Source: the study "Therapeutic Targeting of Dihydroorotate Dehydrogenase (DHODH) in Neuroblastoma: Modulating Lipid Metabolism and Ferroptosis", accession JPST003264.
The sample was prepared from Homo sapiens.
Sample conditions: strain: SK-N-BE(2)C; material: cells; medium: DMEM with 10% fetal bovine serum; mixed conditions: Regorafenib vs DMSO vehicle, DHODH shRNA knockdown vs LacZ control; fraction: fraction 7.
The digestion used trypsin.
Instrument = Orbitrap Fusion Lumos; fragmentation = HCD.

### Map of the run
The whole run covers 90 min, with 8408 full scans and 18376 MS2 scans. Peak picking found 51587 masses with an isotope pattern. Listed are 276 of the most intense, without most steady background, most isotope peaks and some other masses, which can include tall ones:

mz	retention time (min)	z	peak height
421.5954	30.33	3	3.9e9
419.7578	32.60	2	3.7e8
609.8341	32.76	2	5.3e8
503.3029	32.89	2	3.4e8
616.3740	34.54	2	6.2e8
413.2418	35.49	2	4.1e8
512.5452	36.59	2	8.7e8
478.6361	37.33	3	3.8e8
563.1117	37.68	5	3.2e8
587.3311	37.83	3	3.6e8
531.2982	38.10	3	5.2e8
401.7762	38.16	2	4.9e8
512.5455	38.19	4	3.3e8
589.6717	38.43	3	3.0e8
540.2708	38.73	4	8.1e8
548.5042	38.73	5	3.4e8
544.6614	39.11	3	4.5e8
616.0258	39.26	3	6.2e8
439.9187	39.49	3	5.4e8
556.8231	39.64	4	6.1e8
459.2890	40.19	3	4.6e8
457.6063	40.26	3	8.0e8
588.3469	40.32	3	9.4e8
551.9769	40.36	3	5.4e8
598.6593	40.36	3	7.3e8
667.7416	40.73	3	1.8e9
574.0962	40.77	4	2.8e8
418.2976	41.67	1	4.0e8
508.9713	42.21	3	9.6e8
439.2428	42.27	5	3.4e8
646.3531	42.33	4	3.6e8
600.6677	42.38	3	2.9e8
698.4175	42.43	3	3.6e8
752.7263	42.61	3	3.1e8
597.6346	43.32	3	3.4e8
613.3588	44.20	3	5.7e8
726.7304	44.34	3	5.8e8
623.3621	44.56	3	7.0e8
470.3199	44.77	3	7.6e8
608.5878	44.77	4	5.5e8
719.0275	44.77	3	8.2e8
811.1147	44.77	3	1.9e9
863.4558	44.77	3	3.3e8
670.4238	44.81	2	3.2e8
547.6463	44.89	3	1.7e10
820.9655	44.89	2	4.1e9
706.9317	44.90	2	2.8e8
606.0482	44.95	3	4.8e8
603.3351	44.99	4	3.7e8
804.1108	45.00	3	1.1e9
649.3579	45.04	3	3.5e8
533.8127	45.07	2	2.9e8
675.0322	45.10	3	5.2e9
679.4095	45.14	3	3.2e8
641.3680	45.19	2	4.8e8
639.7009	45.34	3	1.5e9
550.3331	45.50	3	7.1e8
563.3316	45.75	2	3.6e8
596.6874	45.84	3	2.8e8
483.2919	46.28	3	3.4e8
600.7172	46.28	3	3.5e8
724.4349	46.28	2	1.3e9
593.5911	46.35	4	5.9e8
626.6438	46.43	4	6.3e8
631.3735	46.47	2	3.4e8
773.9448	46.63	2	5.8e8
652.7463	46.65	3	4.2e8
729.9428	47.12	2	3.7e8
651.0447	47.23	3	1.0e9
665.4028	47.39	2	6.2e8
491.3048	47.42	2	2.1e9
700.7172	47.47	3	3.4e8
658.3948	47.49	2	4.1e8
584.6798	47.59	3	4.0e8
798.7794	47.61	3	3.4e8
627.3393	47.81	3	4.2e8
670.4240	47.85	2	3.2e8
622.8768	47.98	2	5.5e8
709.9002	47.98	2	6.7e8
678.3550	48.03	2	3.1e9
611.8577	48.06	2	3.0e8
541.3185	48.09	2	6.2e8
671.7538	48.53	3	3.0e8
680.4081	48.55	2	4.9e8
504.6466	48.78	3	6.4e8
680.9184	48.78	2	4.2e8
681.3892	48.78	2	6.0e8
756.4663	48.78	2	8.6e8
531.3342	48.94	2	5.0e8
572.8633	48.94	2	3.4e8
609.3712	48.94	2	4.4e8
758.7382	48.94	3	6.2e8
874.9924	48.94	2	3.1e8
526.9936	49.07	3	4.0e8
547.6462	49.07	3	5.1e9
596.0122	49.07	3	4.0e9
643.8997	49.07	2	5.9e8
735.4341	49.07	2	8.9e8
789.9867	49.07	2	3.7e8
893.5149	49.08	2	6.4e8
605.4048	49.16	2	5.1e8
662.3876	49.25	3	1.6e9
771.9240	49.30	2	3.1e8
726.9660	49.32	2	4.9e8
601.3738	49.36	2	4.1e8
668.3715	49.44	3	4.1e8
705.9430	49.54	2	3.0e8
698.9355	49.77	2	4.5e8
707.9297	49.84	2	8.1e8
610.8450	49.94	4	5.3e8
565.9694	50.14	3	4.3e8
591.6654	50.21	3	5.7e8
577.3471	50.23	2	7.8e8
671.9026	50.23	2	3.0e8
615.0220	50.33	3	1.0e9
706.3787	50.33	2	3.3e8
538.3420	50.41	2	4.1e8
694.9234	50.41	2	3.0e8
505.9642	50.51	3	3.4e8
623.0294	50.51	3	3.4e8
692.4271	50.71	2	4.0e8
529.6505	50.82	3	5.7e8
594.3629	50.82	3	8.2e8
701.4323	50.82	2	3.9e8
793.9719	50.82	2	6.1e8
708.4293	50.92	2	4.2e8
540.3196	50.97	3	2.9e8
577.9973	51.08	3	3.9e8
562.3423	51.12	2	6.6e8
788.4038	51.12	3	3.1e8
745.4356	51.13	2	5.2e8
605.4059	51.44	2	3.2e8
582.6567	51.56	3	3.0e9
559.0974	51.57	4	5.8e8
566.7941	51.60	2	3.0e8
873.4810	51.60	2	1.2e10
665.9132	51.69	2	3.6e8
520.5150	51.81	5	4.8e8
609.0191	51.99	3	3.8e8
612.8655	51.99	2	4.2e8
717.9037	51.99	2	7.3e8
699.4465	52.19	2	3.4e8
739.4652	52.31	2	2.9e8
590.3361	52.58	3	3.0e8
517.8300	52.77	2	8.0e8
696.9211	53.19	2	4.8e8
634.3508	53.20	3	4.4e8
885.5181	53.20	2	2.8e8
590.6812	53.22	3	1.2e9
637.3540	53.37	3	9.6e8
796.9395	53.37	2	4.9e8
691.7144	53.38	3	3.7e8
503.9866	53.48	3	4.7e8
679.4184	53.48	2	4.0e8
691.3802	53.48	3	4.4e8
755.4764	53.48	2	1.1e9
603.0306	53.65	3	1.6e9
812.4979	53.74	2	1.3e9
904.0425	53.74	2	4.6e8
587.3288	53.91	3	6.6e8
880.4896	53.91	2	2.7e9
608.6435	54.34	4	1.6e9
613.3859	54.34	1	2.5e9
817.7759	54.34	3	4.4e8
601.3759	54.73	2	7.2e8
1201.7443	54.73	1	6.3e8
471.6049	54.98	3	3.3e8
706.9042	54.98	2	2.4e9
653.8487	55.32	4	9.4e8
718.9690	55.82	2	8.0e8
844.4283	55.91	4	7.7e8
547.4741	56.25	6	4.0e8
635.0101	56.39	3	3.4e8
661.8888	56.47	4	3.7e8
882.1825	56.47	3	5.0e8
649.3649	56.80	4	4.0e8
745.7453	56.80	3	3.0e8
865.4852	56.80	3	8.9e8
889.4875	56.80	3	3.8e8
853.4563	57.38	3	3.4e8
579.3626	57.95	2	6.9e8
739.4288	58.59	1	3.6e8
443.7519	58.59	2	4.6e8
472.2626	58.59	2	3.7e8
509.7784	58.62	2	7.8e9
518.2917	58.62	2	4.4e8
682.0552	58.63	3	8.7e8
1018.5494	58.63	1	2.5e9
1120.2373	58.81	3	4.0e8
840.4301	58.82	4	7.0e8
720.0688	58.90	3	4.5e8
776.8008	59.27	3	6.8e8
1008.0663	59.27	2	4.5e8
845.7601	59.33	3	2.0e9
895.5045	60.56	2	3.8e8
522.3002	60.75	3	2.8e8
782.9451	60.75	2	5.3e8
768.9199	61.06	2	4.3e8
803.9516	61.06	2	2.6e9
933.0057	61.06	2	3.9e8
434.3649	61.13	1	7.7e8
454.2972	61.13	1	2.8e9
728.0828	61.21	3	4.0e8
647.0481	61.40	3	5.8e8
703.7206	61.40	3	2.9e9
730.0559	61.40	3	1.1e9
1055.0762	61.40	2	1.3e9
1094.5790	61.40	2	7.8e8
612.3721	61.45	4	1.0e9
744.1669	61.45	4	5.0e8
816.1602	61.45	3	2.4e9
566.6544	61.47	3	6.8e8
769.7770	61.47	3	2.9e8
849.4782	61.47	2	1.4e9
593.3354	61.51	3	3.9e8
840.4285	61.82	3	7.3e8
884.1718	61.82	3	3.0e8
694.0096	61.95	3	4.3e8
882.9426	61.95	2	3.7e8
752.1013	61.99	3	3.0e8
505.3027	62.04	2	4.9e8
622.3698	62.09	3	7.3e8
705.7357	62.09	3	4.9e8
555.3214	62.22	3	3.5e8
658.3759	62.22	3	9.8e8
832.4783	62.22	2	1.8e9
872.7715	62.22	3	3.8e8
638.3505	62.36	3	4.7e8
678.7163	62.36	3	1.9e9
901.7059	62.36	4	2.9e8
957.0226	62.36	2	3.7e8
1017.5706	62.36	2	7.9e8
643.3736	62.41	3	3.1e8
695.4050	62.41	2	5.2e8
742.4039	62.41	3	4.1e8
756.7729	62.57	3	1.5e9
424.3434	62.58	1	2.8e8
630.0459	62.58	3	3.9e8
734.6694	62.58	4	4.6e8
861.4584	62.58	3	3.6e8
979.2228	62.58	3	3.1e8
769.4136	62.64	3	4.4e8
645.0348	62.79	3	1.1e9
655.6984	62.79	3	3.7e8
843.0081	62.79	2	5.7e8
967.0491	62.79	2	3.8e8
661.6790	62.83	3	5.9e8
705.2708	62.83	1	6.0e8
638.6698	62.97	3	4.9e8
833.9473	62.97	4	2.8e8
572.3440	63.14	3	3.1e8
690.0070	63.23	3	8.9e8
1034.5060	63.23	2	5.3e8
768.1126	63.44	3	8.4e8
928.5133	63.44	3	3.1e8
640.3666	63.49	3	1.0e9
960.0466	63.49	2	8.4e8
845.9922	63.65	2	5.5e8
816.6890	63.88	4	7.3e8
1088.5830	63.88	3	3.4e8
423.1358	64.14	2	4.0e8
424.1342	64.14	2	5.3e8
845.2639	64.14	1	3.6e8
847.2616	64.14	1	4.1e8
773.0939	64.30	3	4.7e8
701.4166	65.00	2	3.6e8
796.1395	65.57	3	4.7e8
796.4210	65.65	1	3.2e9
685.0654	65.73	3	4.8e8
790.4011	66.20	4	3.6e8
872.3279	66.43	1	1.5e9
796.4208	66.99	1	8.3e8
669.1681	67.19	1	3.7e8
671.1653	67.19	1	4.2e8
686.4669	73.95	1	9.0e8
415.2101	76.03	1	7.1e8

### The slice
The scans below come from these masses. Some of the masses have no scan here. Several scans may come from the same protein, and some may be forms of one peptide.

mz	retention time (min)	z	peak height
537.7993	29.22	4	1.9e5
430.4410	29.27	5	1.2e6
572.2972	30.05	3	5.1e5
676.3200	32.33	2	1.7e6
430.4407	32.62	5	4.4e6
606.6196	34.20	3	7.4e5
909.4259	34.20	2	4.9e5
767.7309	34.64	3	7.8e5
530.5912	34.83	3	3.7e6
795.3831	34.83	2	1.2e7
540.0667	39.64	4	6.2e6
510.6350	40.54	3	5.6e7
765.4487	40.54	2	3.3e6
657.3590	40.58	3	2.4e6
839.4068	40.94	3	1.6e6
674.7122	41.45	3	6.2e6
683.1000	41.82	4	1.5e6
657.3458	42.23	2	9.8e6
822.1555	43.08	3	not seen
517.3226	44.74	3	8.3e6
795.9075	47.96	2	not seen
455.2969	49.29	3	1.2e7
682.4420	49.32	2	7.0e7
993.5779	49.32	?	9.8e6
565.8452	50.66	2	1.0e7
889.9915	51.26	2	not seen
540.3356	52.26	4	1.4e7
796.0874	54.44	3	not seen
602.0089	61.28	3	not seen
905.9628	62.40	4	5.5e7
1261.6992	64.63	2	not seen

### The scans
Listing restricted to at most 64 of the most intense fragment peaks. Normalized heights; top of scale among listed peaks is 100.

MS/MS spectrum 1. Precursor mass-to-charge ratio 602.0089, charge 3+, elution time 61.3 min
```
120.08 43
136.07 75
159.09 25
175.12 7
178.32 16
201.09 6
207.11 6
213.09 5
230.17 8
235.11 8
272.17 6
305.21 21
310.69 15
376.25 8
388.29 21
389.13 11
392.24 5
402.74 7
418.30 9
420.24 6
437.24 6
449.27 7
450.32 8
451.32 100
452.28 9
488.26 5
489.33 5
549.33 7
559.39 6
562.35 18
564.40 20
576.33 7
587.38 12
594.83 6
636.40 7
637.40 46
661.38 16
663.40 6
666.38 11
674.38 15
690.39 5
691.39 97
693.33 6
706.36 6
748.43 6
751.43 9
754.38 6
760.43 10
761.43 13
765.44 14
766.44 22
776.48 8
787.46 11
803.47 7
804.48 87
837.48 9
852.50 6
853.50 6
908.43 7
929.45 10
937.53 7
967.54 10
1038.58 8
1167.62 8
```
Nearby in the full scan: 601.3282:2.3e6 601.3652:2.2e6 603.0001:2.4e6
Possible sequences:
1) [+304.2071]-SGLELYAEWK[+304.2071] | very strong, 99%
Labelled peaks:
Imm-Y: 136.07
Imm-W: 159.09
int(AE): 201.09
int(YA-CO): 207.11
int(YA): 235.11
intact tag: 305.21
y2-NH3++: 310.69
b1: 392.24
b2: 449.27
y1: 451.32
b3: 562.35
y2: 637.40
a4: 663.40
b4: 691.39
y3-H2O: 748.43
y3: 766.44
a5: 776.48
b5: 804.48
y4: 837.48
b6: 967.54
b7: 1038.58
b8: 1167.62

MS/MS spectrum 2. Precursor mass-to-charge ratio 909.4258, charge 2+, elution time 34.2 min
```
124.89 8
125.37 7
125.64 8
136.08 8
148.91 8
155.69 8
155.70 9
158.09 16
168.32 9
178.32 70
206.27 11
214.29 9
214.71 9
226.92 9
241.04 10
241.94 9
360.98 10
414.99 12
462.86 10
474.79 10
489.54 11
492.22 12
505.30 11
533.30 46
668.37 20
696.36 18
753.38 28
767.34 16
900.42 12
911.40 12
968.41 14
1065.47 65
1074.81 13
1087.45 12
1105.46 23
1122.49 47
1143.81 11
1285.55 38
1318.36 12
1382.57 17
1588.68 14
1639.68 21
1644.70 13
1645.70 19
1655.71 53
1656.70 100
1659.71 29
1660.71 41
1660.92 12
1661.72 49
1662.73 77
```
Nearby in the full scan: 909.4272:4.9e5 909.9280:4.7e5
Possible sequences:
1) [+304.2071]-GGNYGPGGSGGSGGYGGR | strong, 90%
Labelled peaks:
Imm-Y: 136.08
y1-NH3: 158.09
y5-NH3: 492.22
a3: 505.30
b3: 533.30
a4: 668.37
b4: 696.36
b5: 753.38
y9: 767.34
precursor-H2O++: 900.42
y11: 911.40
y12: 968.41
y13: 1065.47
y14-NH3: 1105.46
y14: 1122.49
y15: 1285.55
y16-NH3: 1382.57

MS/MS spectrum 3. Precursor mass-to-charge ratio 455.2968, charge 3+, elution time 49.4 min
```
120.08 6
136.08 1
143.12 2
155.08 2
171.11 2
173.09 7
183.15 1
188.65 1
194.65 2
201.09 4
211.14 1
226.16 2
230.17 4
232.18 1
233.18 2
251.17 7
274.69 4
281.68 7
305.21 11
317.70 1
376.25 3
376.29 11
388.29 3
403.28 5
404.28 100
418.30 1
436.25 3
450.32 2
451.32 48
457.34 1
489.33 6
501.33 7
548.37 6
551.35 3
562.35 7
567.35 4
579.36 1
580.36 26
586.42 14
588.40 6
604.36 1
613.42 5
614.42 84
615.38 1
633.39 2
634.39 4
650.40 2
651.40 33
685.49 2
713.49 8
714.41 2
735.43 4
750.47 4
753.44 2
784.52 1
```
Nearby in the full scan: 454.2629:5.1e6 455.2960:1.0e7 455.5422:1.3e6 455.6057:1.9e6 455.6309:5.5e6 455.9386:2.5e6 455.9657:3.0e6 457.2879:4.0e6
Possible sequences:
1) [+304.2071]-VPLVAEK[+304.2071] | very strong, 99%
Labelled peaks:
int(VA-CO): 143.12
int(VA): 171.11
int(AE-CO): 173.09
int(PL-CO): 183.15
int(AE): 201.09
int(PL): 211.14
y1++: 226.16
y2-H2O++: 281.68
intact tag: 305.21
a1: 376.29
b1: 404.28
y1: 451.32
b2: 501.33
y2-H2O: 562.35
y2: 580.36
a3: 586.42
b3: 614.42
y3-H2O: 633.39
y3: 651.40
a4: 685.49
b4: 713.49
y4: 750.47
b5: 784.52

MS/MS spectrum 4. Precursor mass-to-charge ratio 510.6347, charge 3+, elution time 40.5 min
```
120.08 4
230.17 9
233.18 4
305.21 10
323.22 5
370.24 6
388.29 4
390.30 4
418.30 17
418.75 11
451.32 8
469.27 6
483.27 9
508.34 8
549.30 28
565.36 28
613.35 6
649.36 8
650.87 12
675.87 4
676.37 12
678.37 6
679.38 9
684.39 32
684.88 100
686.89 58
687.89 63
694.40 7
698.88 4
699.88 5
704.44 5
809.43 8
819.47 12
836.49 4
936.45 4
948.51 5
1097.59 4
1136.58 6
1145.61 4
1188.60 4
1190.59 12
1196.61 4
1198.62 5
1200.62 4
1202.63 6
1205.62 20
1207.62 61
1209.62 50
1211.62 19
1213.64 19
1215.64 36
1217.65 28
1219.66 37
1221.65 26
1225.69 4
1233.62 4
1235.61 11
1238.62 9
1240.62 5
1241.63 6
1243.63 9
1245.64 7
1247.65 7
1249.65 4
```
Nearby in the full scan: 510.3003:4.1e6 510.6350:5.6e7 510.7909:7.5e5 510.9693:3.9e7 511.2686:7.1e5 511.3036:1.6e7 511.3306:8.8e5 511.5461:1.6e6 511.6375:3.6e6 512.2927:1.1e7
Possible sequences:
1) [+304.2071]-IFRDEGGK[+304.2071] | strong, 90%
Labelled peaks:
Imm-F: 120.08
intact tag: 305.21
a1: 390.30
b1: 418.30
b4++: 418.75
y1: 451.32
b5++: 483.27
y2: 508.34
b2: 565.36
y4: 694.40
b3-NH3: 704.44
y5: 809.43
b4-NH3: 819.47
b4: 836.49
b5-NH3: 948.51

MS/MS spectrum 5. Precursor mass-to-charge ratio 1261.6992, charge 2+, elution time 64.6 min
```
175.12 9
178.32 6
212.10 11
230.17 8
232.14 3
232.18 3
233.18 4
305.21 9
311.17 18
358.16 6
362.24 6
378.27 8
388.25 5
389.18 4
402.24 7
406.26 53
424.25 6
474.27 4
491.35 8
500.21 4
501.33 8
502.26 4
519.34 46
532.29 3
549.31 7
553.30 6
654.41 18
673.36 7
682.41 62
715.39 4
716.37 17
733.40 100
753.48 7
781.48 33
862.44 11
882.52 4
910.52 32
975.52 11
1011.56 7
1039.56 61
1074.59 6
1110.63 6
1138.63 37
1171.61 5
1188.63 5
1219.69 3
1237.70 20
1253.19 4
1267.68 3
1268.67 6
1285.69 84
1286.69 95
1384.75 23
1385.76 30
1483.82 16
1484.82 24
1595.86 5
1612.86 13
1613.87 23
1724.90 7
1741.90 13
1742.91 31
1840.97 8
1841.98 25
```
Possible sequences:
1) [+304.2071]-TLYVEEVVPNVIEPSFGLGR | strong, 90%
Labelled peaks:
y1: 175.12
int(PN): 212.10
y2: 232.14
intact tag: 305.21
int(VPN): 311.17
int(VEE): 358.16
a1: 378.27
int(PSFG): 389.18
y4: 402.24
b1: 406.26
int(PNVI): 424.25
a2: 491.35
b2-H2O: 501.33
int(PSFGL): 502.26
b2: 519.34
y5-NH3: 532.29
y5: 549.31
int(PNVIE): 553.30
a3: 654.41
b3: 682.41
y7-H2O: 715.39
y7-NH3: 716.37
y7: 733.40
a4: 753.48
b4: 781.48
y8: 862.44
a5: 882.52
b5: 910.52
y9: 975.52
a6: 1011.56
b6: 1039.56
y10: 1074.59
a7: 1110.63
b7: 1138.63
y11-NH3: 1171.61
y11: 1188.63
b8-H2O: 1219.69
b8: 1237.70
precursor-NH3++: 1253.19
y12-H2O: 1267.68
y12-NH3: 1268.67
y12: 1285.69
y12 iso1: 1286.69
y13: 1384.75
y13 iso1: 1385.76
y14: 1483.82
y14 iso1: 1484.82
y15: 1612.86
y15 iso1: 1613.87
y16: 1741.90
y17: 1840.97

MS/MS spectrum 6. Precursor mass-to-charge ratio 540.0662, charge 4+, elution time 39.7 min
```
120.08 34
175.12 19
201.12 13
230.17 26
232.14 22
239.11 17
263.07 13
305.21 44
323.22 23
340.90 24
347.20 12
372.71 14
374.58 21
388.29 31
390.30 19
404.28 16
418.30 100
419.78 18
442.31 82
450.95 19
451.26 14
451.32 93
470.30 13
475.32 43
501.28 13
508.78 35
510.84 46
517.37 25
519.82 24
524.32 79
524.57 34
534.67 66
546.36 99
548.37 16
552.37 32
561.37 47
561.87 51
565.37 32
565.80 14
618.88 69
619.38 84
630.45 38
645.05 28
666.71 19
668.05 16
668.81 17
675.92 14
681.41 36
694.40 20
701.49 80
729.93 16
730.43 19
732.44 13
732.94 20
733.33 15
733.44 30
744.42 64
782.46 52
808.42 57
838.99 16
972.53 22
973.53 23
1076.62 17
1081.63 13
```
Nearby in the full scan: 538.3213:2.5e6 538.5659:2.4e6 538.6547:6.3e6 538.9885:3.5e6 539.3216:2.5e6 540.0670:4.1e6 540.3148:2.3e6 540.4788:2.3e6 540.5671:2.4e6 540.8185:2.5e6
Possible sequences:
1) [+304.2071]-LGAM[+15.9949]DIDTHK[+304.2071]K[+304.2071] | very strong, 99%
Labelled peaks:
intact tag: 305.21
y3+++: 340.90
y4+++: 374.58
a1: 390.30
b1: 418.30
y2++: 442.31
y1: 451.32
b2: 475.32
y3++: 510.84
b3: 546.36
y4-H2O++: 552.37
y4++: 561.37
y4++ iso1: 561.87
y5++: 618.88
y5++ iso1: 619.38
y7++: 732.94
y7++ iso1: 733.44
b5-CH4SO: 744.42
b5: 808.42
b7-CH4SO: 972.53
b7-CH4SO iso1: 973.53

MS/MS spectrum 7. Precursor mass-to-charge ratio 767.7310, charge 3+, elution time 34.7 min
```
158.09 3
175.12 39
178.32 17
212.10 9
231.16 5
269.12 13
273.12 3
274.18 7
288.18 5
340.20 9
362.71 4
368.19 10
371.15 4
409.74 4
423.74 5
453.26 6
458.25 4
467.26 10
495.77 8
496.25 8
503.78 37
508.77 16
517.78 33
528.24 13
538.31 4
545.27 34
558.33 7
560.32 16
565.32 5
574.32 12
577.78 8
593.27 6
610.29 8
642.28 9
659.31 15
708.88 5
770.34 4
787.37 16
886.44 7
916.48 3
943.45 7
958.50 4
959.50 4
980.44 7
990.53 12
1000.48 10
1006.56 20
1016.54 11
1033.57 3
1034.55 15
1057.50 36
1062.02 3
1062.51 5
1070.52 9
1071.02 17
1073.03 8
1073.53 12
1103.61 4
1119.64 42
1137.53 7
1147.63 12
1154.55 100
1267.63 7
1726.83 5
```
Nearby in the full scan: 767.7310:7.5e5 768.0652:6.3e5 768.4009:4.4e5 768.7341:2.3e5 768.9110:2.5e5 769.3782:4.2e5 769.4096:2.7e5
Possible sequences:
1) [+304.2071]-RNPSSSTLPGGGVQNPSADR | very strong, 99%
Labelled peaks:
y1-NH3: 158.09
y1: 175.12
int(NP): 212.10
b1++: 231.16
int(PGGG): 269.12
y2-NH3: 273.12
b2++: 288.18
int(PGGGV): 368.19
int(PSAD): 371.15
b5++: 423.74
b6-H2O++: 458.25
b6++: 467.26
int(PGGGVQ): 496.25
b7-H2O++: 508.77
b7++: 517.78
y5-NH3: 528.24
y5: 545.27
b2-NH3: 558.33
b8-H2O++: 565.32
b8++: 574.32
y12++: 577.78
y6-NH3: 642.28
y6: 659.31
y7-NH3: 770.34
y7: 787.37
y8: 886.44
b6-NH3: 916.48
y9: 943.45
y10: 1000.48
a7: 1006.56
b7-H2O: 1016.54
b7: 1034.55
y11: 1057.50
a8: 1119.64
y12-NH3: 1137.53
b8: 1147.63
y12: 1154.55
y13: 1267.63
y18: 1726.83

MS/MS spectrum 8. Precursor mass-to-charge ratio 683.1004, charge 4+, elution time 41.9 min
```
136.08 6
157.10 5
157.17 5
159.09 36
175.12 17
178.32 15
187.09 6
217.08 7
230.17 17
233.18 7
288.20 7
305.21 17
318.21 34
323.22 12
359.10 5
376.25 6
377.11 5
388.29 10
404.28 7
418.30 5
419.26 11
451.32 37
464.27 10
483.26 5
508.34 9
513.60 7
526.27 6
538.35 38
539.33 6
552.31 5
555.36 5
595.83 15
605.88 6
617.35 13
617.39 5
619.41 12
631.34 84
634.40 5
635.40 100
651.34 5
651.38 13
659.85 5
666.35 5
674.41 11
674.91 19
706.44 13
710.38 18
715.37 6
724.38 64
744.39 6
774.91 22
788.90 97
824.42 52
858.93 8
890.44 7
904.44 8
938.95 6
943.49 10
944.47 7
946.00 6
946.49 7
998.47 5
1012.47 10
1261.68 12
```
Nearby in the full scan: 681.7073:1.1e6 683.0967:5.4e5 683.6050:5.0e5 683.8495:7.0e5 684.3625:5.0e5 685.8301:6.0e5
Possible sequences:
1) [+304.2071]-AGVRPSSSGSAWEAC[+57.0215]SEAPSK[+304.2071] | very strong, 99%
Labelled peaks:
int(GV): 157.10
Imm-W: 159.09
int(SE): 217.08
intact tag: 305.21
y3++: 318.21
int(C[+57.0215]SE-H2O): 359.10
b1: 376.25
int(C[+57.0215]SE): 377.11
y1: 451.32
y2: 538.35
b9++: 552.31
b10++: 595.83
y3-H2O: 617.39
b11++: 631.34
y3: 635.40
y4: 706.44
b12++: 724.38
b13++: 788.90
b14++: 824.42
b15++: 904.44
b16-H2O++: 938.95
b17++: 1012.47
b11: 1261.68

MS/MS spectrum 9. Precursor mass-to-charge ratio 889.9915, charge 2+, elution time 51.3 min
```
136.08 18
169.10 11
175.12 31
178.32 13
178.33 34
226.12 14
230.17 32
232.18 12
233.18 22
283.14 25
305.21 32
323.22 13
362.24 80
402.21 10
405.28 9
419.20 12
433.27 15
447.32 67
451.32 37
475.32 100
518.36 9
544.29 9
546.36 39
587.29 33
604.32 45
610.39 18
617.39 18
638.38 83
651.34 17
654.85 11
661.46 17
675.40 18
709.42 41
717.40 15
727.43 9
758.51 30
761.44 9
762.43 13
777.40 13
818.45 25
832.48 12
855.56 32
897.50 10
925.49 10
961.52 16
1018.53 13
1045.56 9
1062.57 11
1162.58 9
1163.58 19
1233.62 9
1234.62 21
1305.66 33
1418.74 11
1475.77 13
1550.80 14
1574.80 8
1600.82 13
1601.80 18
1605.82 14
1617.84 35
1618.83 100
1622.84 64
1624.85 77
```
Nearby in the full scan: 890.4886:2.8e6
Possible sequences:
1) [+304.2071]-GLAAGSAETLPANFR | very strong, 99%
Labelled peaks:
y1: 175.12
int(PAN): 283.14
intact tag: 305.21
b1: 362.24
y3-NH3: 419.20
a2: 447.32
b2: 475.32
a3: 518.36
b3: 546.36
y5-NH3: 587.29
y5: 604.32
b4: 617.39
y6: 717.40
b6: 761.44
y7: 818.45
b7: 832.48
b8: 961.52
y9: 1018.53
b9: 1062.57
y11: 1162.58
y12: 1233.62

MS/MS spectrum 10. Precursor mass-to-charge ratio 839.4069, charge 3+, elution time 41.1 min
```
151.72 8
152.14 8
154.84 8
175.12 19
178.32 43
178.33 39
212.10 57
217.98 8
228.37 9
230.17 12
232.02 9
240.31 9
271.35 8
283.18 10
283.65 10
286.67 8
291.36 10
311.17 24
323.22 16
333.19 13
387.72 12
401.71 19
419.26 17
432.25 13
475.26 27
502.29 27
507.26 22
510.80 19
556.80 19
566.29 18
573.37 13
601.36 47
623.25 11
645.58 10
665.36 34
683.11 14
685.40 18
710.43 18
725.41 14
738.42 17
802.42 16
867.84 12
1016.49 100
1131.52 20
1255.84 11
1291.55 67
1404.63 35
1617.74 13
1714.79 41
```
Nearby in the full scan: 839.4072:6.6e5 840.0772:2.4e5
Possible sequences:
1) [+304.2071]-NM[+15.9949]VHPNVIC[+57.0215]DGC[+57.0215]NGPVVGTR | very strong, 99%
Labelled peaks:
y1: 175.12
int(PN): 212.10
int(PNV): 311.17
y3: 333.19
b4++: 401.71
b1: 419.26
y4: 432.25
b2-CH4SO: 502.29
b6++: 507.26
b7++: 556.80
b2: 566.29
b3-CH4SO: 601.36
b3: 665.36
y7: 685.40
b4-CH4SO: 738.42
b4: 802.42
y10: 1016.49
y11: 1131.52
y12: 1291.55
y13: 1404.63
y15: 1617.74
y16: 1714.79

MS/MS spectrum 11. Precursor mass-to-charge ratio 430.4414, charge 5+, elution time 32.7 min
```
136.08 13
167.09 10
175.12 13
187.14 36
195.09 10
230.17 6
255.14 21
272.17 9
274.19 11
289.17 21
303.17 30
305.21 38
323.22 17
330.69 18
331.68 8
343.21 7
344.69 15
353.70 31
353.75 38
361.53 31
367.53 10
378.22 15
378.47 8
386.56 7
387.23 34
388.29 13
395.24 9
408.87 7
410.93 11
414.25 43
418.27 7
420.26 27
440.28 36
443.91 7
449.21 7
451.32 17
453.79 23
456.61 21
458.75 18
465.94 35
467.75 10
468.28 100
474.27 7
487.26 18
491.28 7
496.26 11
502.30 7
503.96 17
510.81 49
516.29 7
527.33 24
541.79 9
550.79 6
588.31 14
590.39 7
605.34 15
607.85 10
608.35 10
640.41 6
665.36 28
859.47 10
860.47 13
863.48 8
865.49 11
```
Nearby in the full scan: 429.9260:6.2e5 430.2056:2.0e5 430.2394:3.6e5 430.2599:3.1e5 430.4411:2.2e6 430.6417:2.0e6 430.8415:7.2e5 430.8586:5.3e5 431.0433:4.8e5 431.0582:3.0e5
Possible sequences:
1) [+304.2071]-YHTIN[+0.9840]GHNAEVRK[+304.2071] | very strong, 99%
Labelled peaks:
Imm-Y: 136.08
int(GH-CO): 167.09
int(GH): 195.09
b2++: 303.17
intact tag: 305.21
b3-H2O++: 344.69
b3++: 353.70
y3++: 353.75
y7+++: 386.56
y4++: 418.27
a1: 440.28
y9+++: 443.91
y1: 451.32
y5++: 453.79
b5-H2O++: 458.75
b5++: 467.75
b1: 468.28
b6-H2O++: 487.26
b6++: 496.26
y6-NH3++: 502.30
y6++: 510.81
y2-NH3: 590.39
b2: 605.34
y8++: 607.85
y8++ iso1: 608.35
y9++: 665.36

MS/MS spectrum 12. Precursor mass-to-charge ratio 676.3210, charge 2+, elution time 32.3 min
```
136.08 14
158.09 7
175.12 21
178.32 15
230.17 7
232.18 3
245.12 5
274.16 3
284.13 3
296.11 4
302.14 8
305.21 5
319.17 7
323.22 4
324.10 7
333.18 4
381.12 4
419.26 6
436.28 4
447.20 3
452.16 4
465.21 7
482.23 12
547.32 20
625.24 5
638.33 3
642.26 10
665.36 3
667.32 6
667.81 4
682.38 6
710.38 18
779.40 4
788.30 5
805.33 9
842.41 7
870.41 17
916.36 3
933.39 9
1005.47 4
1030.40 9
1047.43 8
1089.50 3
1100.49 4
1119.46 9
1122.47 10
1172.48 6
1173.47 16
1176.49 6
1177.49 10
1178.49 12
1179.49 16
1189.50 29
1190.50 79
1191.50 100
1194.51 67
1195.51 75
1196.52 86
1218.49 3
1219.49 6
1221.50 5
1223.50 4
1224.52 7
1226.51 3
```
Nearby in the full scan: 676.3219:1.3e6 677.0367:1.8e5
Possible sequences:
1) [+304.2071]-NQYC[+57.0215]YGSR | very strong, 99%
Labelled peaks:
Imm-Y: 136.08
y1-NH3: 158.09
y1: 175.12
y2-NH3: 245.12
y3-NH3: 302.14
intact tag: 305.21
y3: 319.17
int(C[+57.0215]YG): 381.12
b1: 419.26
int(QYC[+57.0215]): 452.16
y4-NH3: 465.21
y4: 482.23
b2: 547.32
y5-NH3: 625.24
y5: 642.26
precursor-H2O++: 667.32
precursor-NH3++: 667.81
a3: 682.38
b3: 710.38
y6-NH3: 788.30
y6: 805.33
a4: 842.41
b4: 870.41
y7-NH3: 916.36
y7: 933.39

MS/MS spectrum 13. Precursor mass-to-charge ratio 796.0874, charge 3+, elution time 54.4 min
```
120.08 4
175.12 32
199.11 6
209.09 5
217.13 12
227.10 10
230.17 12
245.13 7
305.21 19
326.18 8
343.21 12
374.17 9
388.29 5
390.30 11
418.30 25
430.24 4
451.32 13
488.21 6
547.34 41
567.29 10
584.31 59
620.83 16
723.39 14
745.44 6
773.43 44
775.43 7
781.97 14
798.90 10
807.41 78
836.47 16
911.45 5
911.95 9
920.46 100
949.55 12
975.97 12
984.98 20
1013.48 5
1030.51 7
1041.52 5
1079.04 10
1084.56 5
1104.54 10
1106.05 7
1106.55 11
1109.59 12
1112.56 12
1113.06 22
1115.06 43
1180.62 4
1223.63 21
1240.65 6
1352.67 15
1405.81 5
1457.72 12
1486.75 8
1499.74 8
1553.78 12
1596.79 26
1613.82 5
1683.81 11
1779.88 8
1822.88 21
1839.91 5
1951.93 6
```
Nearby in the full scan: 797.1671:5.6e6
Possible sequences:
1) [+304.2071]-IEPEPFENC[+57.0215]LLRPGSPAR | strong, 90%
Labelled peaks:
Imm-F: 120.08
y1: 175.12
int(EP-CO): 199.11
int(EP-H2O): 209.09
int(PF-CO): 217.13
int(EP): 227.10
int(PF): 245.13
intact tag: 305.21
y3-NH3: 326.18
y3: 343.21
int(EPF): 374.17
a1: 390.30
b1: 418.30
y4: 430.24
int(PFEN): 488.21
b2: 547.34
y6-NH3: 567.29
y6: 584.31
y11++: 620.83
y7-NH3: 723.39
a4: 745.44
b4: 773.43
y14-NH3++: 798.90
y14++: 807.41
y8-NH3: 836.47
y16-H2O++: 911.45
y16-NH3++: 911.95
y16++: 920.46
y9-NH3: 949.55
y17-H2O++: 975.97
y17++: 984.98
y10-NH3: 1109.59
y11-NH3: 1223.63
y11: 1240.65
y12-NH3: 1352.67
y13-NH3: 1499.74
y14-NH3: 1596.79
y14: 1613.82
y16-NH3: 1822.88
y16: 1839.91
y17-NH3: 1951.93

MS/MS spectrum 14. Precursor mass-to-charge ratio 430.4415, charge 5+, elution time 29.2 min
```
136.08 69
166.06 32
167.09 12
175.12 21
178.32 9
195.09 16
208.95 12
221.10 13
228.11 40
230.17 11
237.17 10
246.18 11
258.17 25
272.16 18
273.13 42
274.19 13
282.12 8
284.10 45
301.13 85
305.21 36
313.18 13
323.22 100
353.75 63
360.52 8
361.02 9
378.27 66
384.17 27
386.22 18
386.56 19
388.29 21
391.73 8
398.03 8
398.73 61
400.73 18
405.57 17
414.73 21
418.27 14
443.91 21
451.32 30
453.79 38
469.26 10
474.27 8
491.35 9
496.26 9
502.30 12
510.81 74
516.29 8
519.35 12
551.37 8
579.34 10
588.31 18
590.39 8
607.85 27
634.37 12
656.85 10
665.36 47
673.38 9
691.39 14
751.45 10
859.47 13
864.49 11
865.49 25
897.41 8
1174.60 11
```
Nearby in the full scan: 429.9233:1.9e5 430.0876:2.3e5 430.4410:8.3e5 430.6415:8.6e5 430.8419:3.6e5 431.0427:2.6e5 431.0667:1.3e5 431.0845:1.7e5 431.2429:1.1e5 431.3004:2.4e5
Same precursor as scan 11, but 3 min earlier. Recurring here: scan 11's y3++, y4++, y5++, y6++, y7+++, y8++, y9++ and y9+++.
Possible sequences:
1) [+304.2071]-YHTIN[+0.9840]GHNAEVRK[+304.2071] | very strong, 98%
Labelled peaks:
Imm-Y: 136.08
intact tag: 305.21
y3++: 353.75
y7+++: 386.56
y8+++: 405.57
y4++: 418.27
y9+++: 443.91
y1: 451.32
y5++: 453.79
b6++: 496.26
y6-NH3++: 502.30
y6++: 510.81
y7++: 579.34
y2-NH3: 590.39
y8++: 607.85
y9-NH3++: 656.85
y9++: 665.36

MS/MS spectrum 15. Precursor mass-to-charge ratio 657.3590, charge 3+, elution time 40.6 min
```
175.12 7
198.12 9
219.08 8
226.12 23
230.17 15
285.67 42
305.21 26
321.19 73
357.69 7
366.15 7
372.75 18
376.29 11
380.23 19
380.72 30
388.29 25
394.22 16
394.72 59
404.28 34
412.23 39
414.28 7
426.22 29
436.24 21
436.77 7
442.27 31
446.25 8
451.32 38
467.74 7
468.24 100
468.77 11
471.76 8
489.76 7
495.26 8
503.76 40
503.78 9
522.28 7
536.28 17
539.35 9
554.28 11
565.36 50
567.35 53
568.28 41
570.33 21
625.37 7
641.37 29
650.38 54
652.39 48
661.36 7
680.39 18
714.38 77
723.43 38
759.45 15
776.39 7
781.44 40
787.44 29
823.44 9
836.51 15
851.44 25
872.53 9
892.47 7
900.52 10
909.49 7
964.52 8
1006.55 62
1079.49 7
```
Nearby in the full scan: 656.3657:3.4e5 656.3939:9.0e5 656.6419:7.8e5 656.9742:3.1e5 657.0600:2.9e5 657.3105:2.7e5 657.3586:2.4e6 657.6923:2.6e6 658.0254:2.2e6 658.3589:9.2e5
Possible sequences:
1) [+304.2071]-VYM[+15.9949]HLPQTDNK[+304.2071] | very strong, 99%
Labelled peaks:
intact tag: 305.21
a1: 376.29
b1: 404.28
b4++: 426.22
y5-H2O++: 446.25
y1: 451.32
y6-NH3++: 495.26
y6++: 503.78
b6-H2O++: 522.28
a2: 539.35
y2: 565.36
b2: 567.35
b3-CH4SO: 650.38
y3: 680.39
b3: 714.38
y4: 781.44
b4-CH4SO: 787.44
a4: 823.44
b4: 851.44
y5-NH3: 892.47
b5-CH4SO: 900.52
y5: 909.49
b5: 964.52
y6: 1006.55
Probable second peptide in the scan: [+304.2071]-HQAFM[+15.9949]AELASNK[+304.2071] (3+), giving b2 570.33, b3 641.37, y3 652.39, y4 723.43, y5 836.51

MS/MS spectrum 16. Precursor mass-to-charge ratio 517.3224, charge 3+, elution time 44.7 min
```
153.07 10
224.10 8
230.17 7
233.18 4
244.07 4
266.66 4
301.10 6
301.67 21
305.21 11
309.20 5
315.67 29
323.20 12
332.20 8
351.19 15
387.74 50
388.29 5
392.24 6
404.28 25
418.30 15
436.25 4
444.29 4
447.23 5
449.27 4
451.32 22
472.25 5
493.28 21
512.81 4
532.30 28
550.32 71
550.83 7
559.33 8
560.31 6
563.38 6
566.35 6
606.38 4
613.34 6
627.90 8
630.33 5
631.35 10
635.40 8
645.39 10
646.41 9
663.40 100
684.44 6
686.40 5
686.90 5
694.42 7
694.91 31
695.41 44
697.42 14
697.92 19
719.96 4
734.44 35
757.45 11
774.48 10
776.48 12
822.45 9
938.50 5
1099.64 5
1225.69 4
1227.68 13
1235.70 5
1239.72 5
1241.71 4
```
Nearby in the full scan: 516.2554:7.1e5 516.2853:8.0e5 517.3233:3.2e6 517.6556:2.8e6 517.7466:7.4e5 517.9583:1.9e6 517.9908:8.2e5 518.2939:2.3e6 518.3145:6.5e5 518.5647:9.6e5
Possible sequences:
1) [+304.2071]-VRVDLPDK[+304.2071] | very strong, 99%
Labelled peaks:
intact tag: 305.21
y3-H2O++: 323.20
y3++: 332.20
b4++: 387.74
b1: 404.28
b5++: 444.29
y1: 451.32
y2: 566.35
y3-H2O: 645.39
y3: 663.40
b4-NH3: 757.45
b4: 774.48
y4: 776.48
b7: 1099.64

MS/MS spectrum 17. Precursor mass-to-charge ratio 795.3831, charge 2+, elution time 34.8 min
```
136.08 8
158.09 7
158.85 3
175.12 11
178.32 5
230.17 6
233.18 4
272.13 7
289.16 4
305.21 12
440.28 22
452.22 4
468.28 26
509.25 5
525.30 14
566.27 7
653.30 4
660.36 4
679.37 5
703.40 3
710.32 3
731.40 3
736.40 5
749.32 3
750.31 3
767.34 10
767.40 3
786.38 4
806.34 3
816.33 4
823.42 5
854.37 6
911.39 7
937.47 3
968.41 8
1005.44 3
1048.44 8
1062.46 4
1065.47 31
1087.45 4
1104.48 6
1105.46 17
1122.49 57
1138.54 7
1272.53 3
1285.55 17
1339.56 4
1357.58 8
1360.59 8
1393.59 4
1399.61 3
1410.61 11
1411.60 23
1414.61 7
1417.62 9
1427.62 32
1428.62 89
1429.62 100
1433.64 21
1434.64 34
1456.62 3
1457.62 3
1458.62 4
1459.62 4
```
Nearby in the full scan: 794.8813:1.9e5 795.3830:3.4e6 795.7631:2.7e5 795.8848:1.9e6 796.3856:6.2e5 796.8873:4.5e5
Compared with scan 2, this peptide measures about 228.09 Da lighter. The peaks in common include scan 2's y9, y11, y12, y13 and y14. Moved by the same mass: that scan's b4 to 468.28 (b1 here), b5 to 525.30 (b2 here).
Possible sequences:
1) [+304.2071]-YGPGGSGGSGGYGGR | very strong, 99%
Labelled peaks:
Imm-Y: 136.08
y1-NH3: 158.09
y1: 175.12
y3-NH3: 272.13
y3: 289.16
intact tag: 305.21
a1: 440.28
y4: 452.22
b1: 468.28
y5: 509.25
b2: 525.30
y6: 566.27
y7: 653.30
b4: 679.37
y8: 710.32
b5: 736.40
y9-NH3: 750.31
y9: 767.34
precursor-H2O++: 786.38
b6: 823.42
y10: 854.37
y11: 911.39
b8: 937.47
y12: 968.41
y13-NH3: 1048.44
y13: 1065.47
y14-H2O: 1104.48
y14-NH3: 1105.46
y14: 1122.49
b11: 1138.54

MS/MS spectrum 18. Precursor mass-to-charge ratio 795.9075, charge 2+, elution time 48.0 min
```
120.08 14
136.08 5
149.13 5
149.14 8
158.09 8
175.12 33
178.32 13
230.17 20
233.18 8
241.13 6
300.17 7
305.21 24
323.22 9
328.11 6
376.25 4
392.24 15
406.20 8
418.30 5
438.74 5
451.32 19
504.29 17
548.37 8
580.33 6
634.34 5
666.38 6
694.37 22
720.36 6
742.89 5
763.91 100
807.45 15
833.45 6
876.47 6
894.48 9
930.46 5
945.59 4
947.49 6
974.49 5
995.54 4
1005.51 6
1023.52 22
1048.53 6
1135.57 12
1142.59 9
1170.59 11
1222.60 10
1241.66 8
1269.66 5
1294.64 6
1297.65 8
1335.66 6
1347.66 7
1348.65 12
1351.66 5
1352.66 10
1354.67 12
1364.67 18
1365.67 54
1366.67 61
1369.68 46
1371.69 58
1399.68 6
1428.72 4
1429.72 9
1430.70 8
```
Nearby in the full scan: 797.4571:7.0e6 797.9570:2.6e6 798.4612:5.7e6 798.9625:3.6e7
Possible sequences:
1) [+304.2071]-SSTNLSEFVM[+15.9949]R | very strong, 99%
Labelled peaks:
Imm-F: 120.08
y1-NH3: 158.09
y1: 175.12
intact tag: 305.21
b1: 392.24
y4-CH4SO: 504.29
b3: 580.33
a4: 666.38
b4: 694.37
y6-CH4SO: 720.36
precursor-CH4SO++: 763.91
b5: 807.45
y7-CH4SO: 833.45
b6-H2O: 876.47
b6: 894.48
y8-CH4SO: 947.49
b7-H2O: 1005.51
b7: 1023.52
y9-CH4SO: 1048.53
y10-CH4SO: 1135.57
a8: 1142.59
b8: 1170.59
a9: 1241.66
b9: 1269.66
b10-NH3: 1399.68

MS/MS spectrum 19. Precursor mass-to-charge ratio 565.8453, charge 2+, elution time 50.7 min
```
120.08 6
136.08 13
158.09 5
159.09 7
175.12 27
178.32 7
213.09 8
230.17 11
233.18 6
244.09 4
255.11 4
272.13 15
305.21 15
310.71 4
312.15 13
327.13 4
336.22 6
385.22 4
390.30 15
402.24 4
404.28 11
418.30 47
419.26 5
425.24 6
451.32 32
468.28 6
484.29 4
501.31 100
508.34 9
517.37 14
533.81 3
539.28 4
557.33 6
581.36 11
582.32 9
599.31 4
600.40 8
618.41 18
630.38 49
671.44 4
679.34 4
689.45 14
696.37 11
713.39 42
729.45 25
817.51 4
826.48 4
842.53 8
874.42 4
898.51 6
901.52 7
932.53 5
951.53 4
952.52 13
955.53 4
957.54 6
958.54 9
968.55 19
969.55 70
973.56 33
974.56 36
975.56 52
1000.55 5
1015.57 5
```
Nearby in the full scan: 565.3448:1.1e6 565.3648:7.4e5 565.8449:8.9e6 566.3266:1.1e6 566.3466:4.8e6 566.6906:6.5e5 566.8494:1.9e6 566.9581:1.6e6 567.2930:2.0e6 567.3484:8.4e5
Possible sequences:
1) [+304.2071]-LPDVLNR | very strong, 99%
Labelled peaks:
y1-NH3: 158.09
y1: 175.12
y2-NH3: 272.13
intact tag: 305.21
int(PDV): 312.15
y3-NH3: 385.22
a1: 390.30
y3: 402.24
b1: 418.30
int(PDVL): 425.24
y4-NH3: 484.29
y4: 501.31
int(PDVLN): 539.28
precursor-NH3++: 557.33
y5-NH3: 599.31
b3: 630.38
y6-NH3: 696.37
y6: 713.39
b4: 729.45
b5: 842.53

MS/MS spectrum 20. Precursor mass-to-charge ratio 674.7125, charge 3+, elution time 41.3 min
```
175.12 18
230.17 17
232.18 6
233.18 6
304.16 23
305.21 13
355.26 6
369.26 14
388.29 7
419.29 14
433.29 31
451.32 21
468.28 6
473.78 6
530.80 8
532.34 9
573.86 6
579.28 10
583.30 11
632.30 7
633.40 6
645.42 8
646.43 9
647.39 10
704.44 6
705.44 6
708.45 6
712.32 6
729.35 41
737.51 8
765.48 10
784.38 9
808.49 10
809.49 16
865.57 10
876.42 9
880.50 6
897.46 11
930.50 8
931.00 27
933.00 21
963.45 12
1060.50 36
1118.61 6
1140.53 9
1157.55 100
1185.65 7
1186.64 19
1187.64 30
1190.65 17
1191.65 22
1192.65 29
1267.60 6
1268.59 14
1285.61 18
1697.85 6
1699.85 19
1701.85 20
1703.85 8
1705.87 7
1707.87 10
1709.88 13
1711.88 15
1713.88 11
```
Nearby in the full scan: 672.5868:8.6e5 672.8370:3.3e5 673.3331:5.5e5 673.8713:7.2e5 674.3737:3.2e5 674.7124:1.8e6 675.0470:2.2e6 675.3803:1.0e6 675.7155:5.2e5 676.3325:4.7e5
Possible sequences:
1) [+304.2071]-K[+304.2071]QPPSFPGAAEER | very strong, 99%
Labelled peaks:
y1: 175.12
y2: 304.16
intact tag: 305.21
b1++: 369.26
b2++: 433.29
b5++: 573.86
y11++: 579.28
y6: 632.30
b6++: 647.39
y7-NH3: 712.32
y7: 729.35
b1: 737.51
b2: 865.57
y8: 876.42
y9: 963.45
y10: 1060.50
y11-NH3: 1140.53
y11: 1157.55
y12-H2O: 1267.60
y12-NH3: 1268.59
y12: 1285.61

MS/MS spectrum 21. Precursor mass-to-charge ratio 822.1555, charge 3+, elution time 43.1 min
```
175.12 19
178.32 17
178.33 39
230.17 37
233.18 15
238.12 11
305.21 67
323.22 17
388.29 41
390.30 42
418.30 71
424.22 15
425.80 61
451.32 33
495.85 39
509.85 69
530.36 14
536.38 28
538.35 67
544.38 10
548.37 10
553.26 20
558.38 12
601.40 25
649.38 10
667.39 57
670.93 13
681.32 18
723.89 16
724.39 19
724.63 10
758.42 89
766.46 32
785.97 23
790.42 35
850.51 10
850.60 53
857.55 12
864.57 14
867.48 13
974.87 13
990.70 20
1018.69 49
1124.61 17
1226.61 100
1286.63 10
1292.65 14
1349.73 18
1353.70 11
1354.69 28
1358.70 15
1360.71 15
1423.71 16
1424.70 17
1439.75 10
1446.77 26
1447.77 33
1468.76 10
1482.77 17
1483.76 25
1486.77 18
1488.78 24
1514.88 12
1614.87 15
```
Possible sequences:
1) [+304.2071]-IK[+304.2071]PAPPQTEQVESK[+304.2071] | very strong, 99%
Labelled peaks:
intact tag: 305.21
a1: 390.30
b1: 418.30
int(PPQT): 424.22
b2++: 425.80
y1: 451.32
b4++: 509.85
y2: 538.35
int(PPQTE): 553.26
b5++: 558.38
int(K[+304.2071]PA): 601.40
y3-H2O: 649.38
y3: 667.39
b7++: 670.93
int(PPQTEQ): 681.32
y10++: 723.89
y10++ iso1: 724.39
y4: 766.46
b9++: 785.97
b2: 850.60
a4: 990.70
b4: 1018.69
y7: 1124.61
y9: 1349.73
y10: 1446.77
y10 iso1: 1447.77
y12: 1614.87

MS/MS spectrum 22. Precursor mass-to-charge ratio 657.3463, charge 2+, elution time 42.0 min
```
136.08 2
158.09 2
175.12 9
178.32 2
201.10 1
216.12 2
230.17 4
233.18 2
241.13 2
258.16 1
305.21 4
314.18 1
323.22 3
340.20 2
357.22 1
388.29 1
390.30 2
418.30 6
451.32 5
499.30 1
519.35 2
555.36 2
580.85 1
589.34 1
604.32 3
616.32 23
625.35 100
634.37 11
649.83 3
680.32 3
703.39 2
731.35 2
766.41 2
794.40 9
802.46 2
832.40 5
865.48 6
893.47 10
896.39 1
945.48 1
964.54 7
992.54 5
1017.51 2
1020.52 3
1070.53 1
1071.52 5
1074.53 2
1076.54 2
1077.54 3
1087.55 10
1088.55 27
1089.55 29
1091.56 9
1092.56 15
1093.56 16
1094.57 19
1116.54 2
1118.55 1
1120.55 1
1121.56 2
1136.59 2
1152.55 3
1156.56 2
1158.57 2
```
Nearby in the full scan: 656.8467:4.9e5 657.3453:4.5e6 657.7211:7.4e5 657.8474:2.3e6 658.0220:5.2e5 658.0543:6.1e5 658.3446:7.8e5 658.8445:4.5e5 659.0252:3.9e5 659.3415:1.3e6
Possible sequences:
1) [+304.2071]-LTDC[+57.0215]VVM[+15.9949]R | strong, 90%
Labelled peaks:
y1-NH3: 158.09
y1: 175.12
y2-CH4SO: 258.16
intact tag: 305.21
y3-CH4SO: 357.22
a1: 390.30
b1: 418.30
b2: 519.35
y5-CH4SO: 616.32
precursor-CH4SO++: 625.35
b3: 634.37
y5: 680.32
y6-CH4SO: 731.35
a4: 766.41
b4: 794.40
y7-CH4SO: 832.40
a5: 865.48
b5: 893.47
y7: 896.39
a6: 964.54
b6: 992.54
b7-H2O: 1121.56

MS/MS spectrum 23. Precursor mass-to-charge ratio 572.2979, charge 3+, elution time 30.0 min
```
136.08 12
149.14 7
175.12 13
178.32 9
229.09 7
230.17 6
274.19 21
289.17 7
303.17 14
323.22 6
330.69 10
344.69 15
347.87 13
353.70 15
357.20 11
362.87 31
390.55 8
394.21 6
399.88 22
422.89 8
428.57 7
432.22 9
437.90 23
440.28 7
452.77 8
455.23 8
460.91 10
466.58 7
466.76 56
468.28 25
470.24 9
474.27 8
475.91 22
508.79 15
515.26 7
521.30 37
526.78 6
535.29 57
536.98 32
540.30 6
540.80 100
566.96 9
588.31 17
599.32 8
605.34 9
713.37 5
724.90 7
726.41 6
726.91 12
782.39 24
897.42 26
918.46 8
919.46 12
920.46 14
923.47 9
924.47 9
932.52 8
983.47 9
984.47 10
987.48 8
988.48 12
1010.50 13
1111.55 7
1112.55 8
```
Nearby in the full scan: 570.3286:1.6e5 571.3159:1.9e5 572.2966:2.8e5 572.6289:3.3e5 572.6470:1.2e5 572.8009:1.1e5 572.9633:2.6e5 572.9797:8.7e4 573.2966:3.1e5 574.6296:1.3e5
Relative to scan 11, this peptide measures about 433.30 Da lighter. Shared peaks include scan 11's b1, b2, b2++ and b3++.
Possible sequences:
1) [+304.2071]-YHTINGHNAEVR | strong, 90%
Labelled peaks:
Imm-Y: 136.08
y1: 175.12
y2: 274.19
b2++: 303.17
b3-H2O++: 344.69
b3++: 353.70
a1: 440.28
b1: 468.28
y4: 474.27
y5: 588.31
b2: 605.34
y7: 782.39

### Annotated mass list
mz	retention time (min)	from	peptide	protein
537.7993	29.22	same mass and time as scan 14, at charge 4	[+304.2071]-YHTIN[+0.9840]GHNAEVRK[+304.2071]	HNRNPA2B1
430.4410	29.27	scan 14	[+304.2071]-YHTIN[+0.9840]GHNAEVRK[+304.2071]	HNRNPA2B1
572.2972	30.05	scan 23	[+304.2071]-YHTINGHNAEVR	HNRNPA2B1
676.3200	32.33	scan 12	[+304.2071]-NQYC[+57.0215]YGSR	FASTKD5
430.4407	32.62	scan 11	[+304.2071]-YHTIN[+0.9840]GHNAEVRK[+304.2071]	HNRNPA2B1
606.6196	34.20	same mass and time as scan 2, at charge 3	[+304.2071]-GGNYGPGGSGGSGGYGGR	HNRNPA2B1
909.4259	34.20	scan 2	[+304.2071]-GGNYGPGGSGGSGGYGGR	HNRNPA2B1
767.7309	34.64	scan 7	[+304.2071]-RNPSSSTLPGGGVQNPSADR	GGA2
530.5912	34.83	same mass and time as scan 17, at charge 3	[+304.2071]-YGPGGSGGSGGYGGR	HNRNPA2B1
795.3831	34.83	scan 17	[+304.2071]-YGPGGSGGSGGYGGR	HNRNPA2B1
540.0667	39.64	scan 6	[+304.2071]-LGAM[+15.9949]DIDTHK[+304.2071]K[+304.2071]	WDR43
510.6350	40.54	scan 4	[+304.2071]-IFRDEGGK[+304.2071]	SLC25A6
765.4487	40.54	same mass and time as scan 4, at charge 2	[+304.2071]-IFRDEGGK[+304.2071]	SLC25A6
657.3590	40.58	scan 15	[+304.2071]-VYM[+15.9949]HLPQTDNK[+304.2071]	POLR2A
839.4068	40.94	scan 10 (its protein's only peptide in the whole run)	[+304.2071]-NM[+15.9949]VHPNVIC[+57.0215]DGC[+57.0215]NGPVVGTR	SQSTM1 (rests on one peptide)
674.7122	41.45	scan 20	[+304.2071]-K[+304.2071]QPPSFPGAAEER	GTF3C1
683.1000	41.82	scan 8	[+304.2071]-AGVRPSSSGSAWEAC[+57.0215]SEAPSK[+304.2071]	GTF3C1
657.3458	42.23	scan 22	[+304.2071]-LTDC[+57.0215]VVM[+15.9949]R	HNRNPA2B1 (or a close relative)
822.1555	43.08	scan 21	[+304.2071]-IK[+304.2071]PAPPQTEQVESK[+304.2071]	WDR43
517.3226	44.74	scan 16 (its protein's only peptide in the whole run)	[+304.2071]-VRVDLPDK[+304.2071]	UBE2H (rests on one peptide)
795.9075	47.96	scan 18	[+304.2071]-SSTNLSEFVM[+15.9949]R	FASTKD5
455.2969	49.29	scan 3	[+304.2071]-VPLVAEK[+304.2071]	GARS1
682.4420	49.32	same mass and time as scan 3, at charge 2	[+304.2071]-VPLVAEK[+304.2071]	GARS1
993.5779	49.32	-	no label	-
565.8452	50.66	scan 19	[+304.2071]-LPDVLNR	GNE
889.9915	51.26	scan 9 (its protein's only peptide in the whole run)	[+304.2071]-GLAAGSAETLPANFR	PPFIA1 (rests on one peptide)
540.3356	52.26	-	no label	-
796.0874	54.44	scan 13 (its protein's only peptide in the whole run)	[+304.2071]-IEPEPFENC[+57.0215]LLRPGSPAR	GSS (rests on one peptide)
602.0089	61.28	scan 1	[+304.2071]-SGLELYAEWK[+304.2071]	POLR2A
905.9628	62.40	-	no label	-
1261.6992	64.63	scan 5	[+304.2071]-TLYVEEVVPNVIEPSFGLGR	GARS1

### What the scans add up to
- Scans 1 and 15: 2 peptides of DNA-directed RNA polymerase II subunit RPB1 (POLR2A, P24928). These scans cover residues 194-203 and 1307-1317 of its 1970 residues.
- Scans 2, 11, 14, 17, 22 and 23: 5 peptides of Heterogeneous nuclear ribonucleoproteins A2/B1 (HNRNPA2B1, P22626). These scans cover residues 47-54, 174-186 and 333-350 of its 353 residues. 1 of the peptides could also come from a close relative.
- Scans 3 and 5: 2 peptides of Glycine--tRNA ligase (GARS1, P41250). These scans cover residues 478-484 and 564-583 of its 739 residues.
- Scans 6 and 21: 2 peptides of WD repeat-containing protein 43 (WDR43, Q15061). These scans cover residues 415-428 and 442-452 of its 677 residues.
- Scans 8 and 20: 2 peptides of General transcription factor 3C polypeptide 1 (GTF3C1, Q12789). These scans cover residues 530-542 and 839-859 of its 2109 residues.
- Scans 12 and 18: 2 peptides of FAST kinase domain-containing protein 5, mitochondrial (FASTKD5, Q7L8L6). These scans cover residues 328-338 and 705-712 of its 764 residues.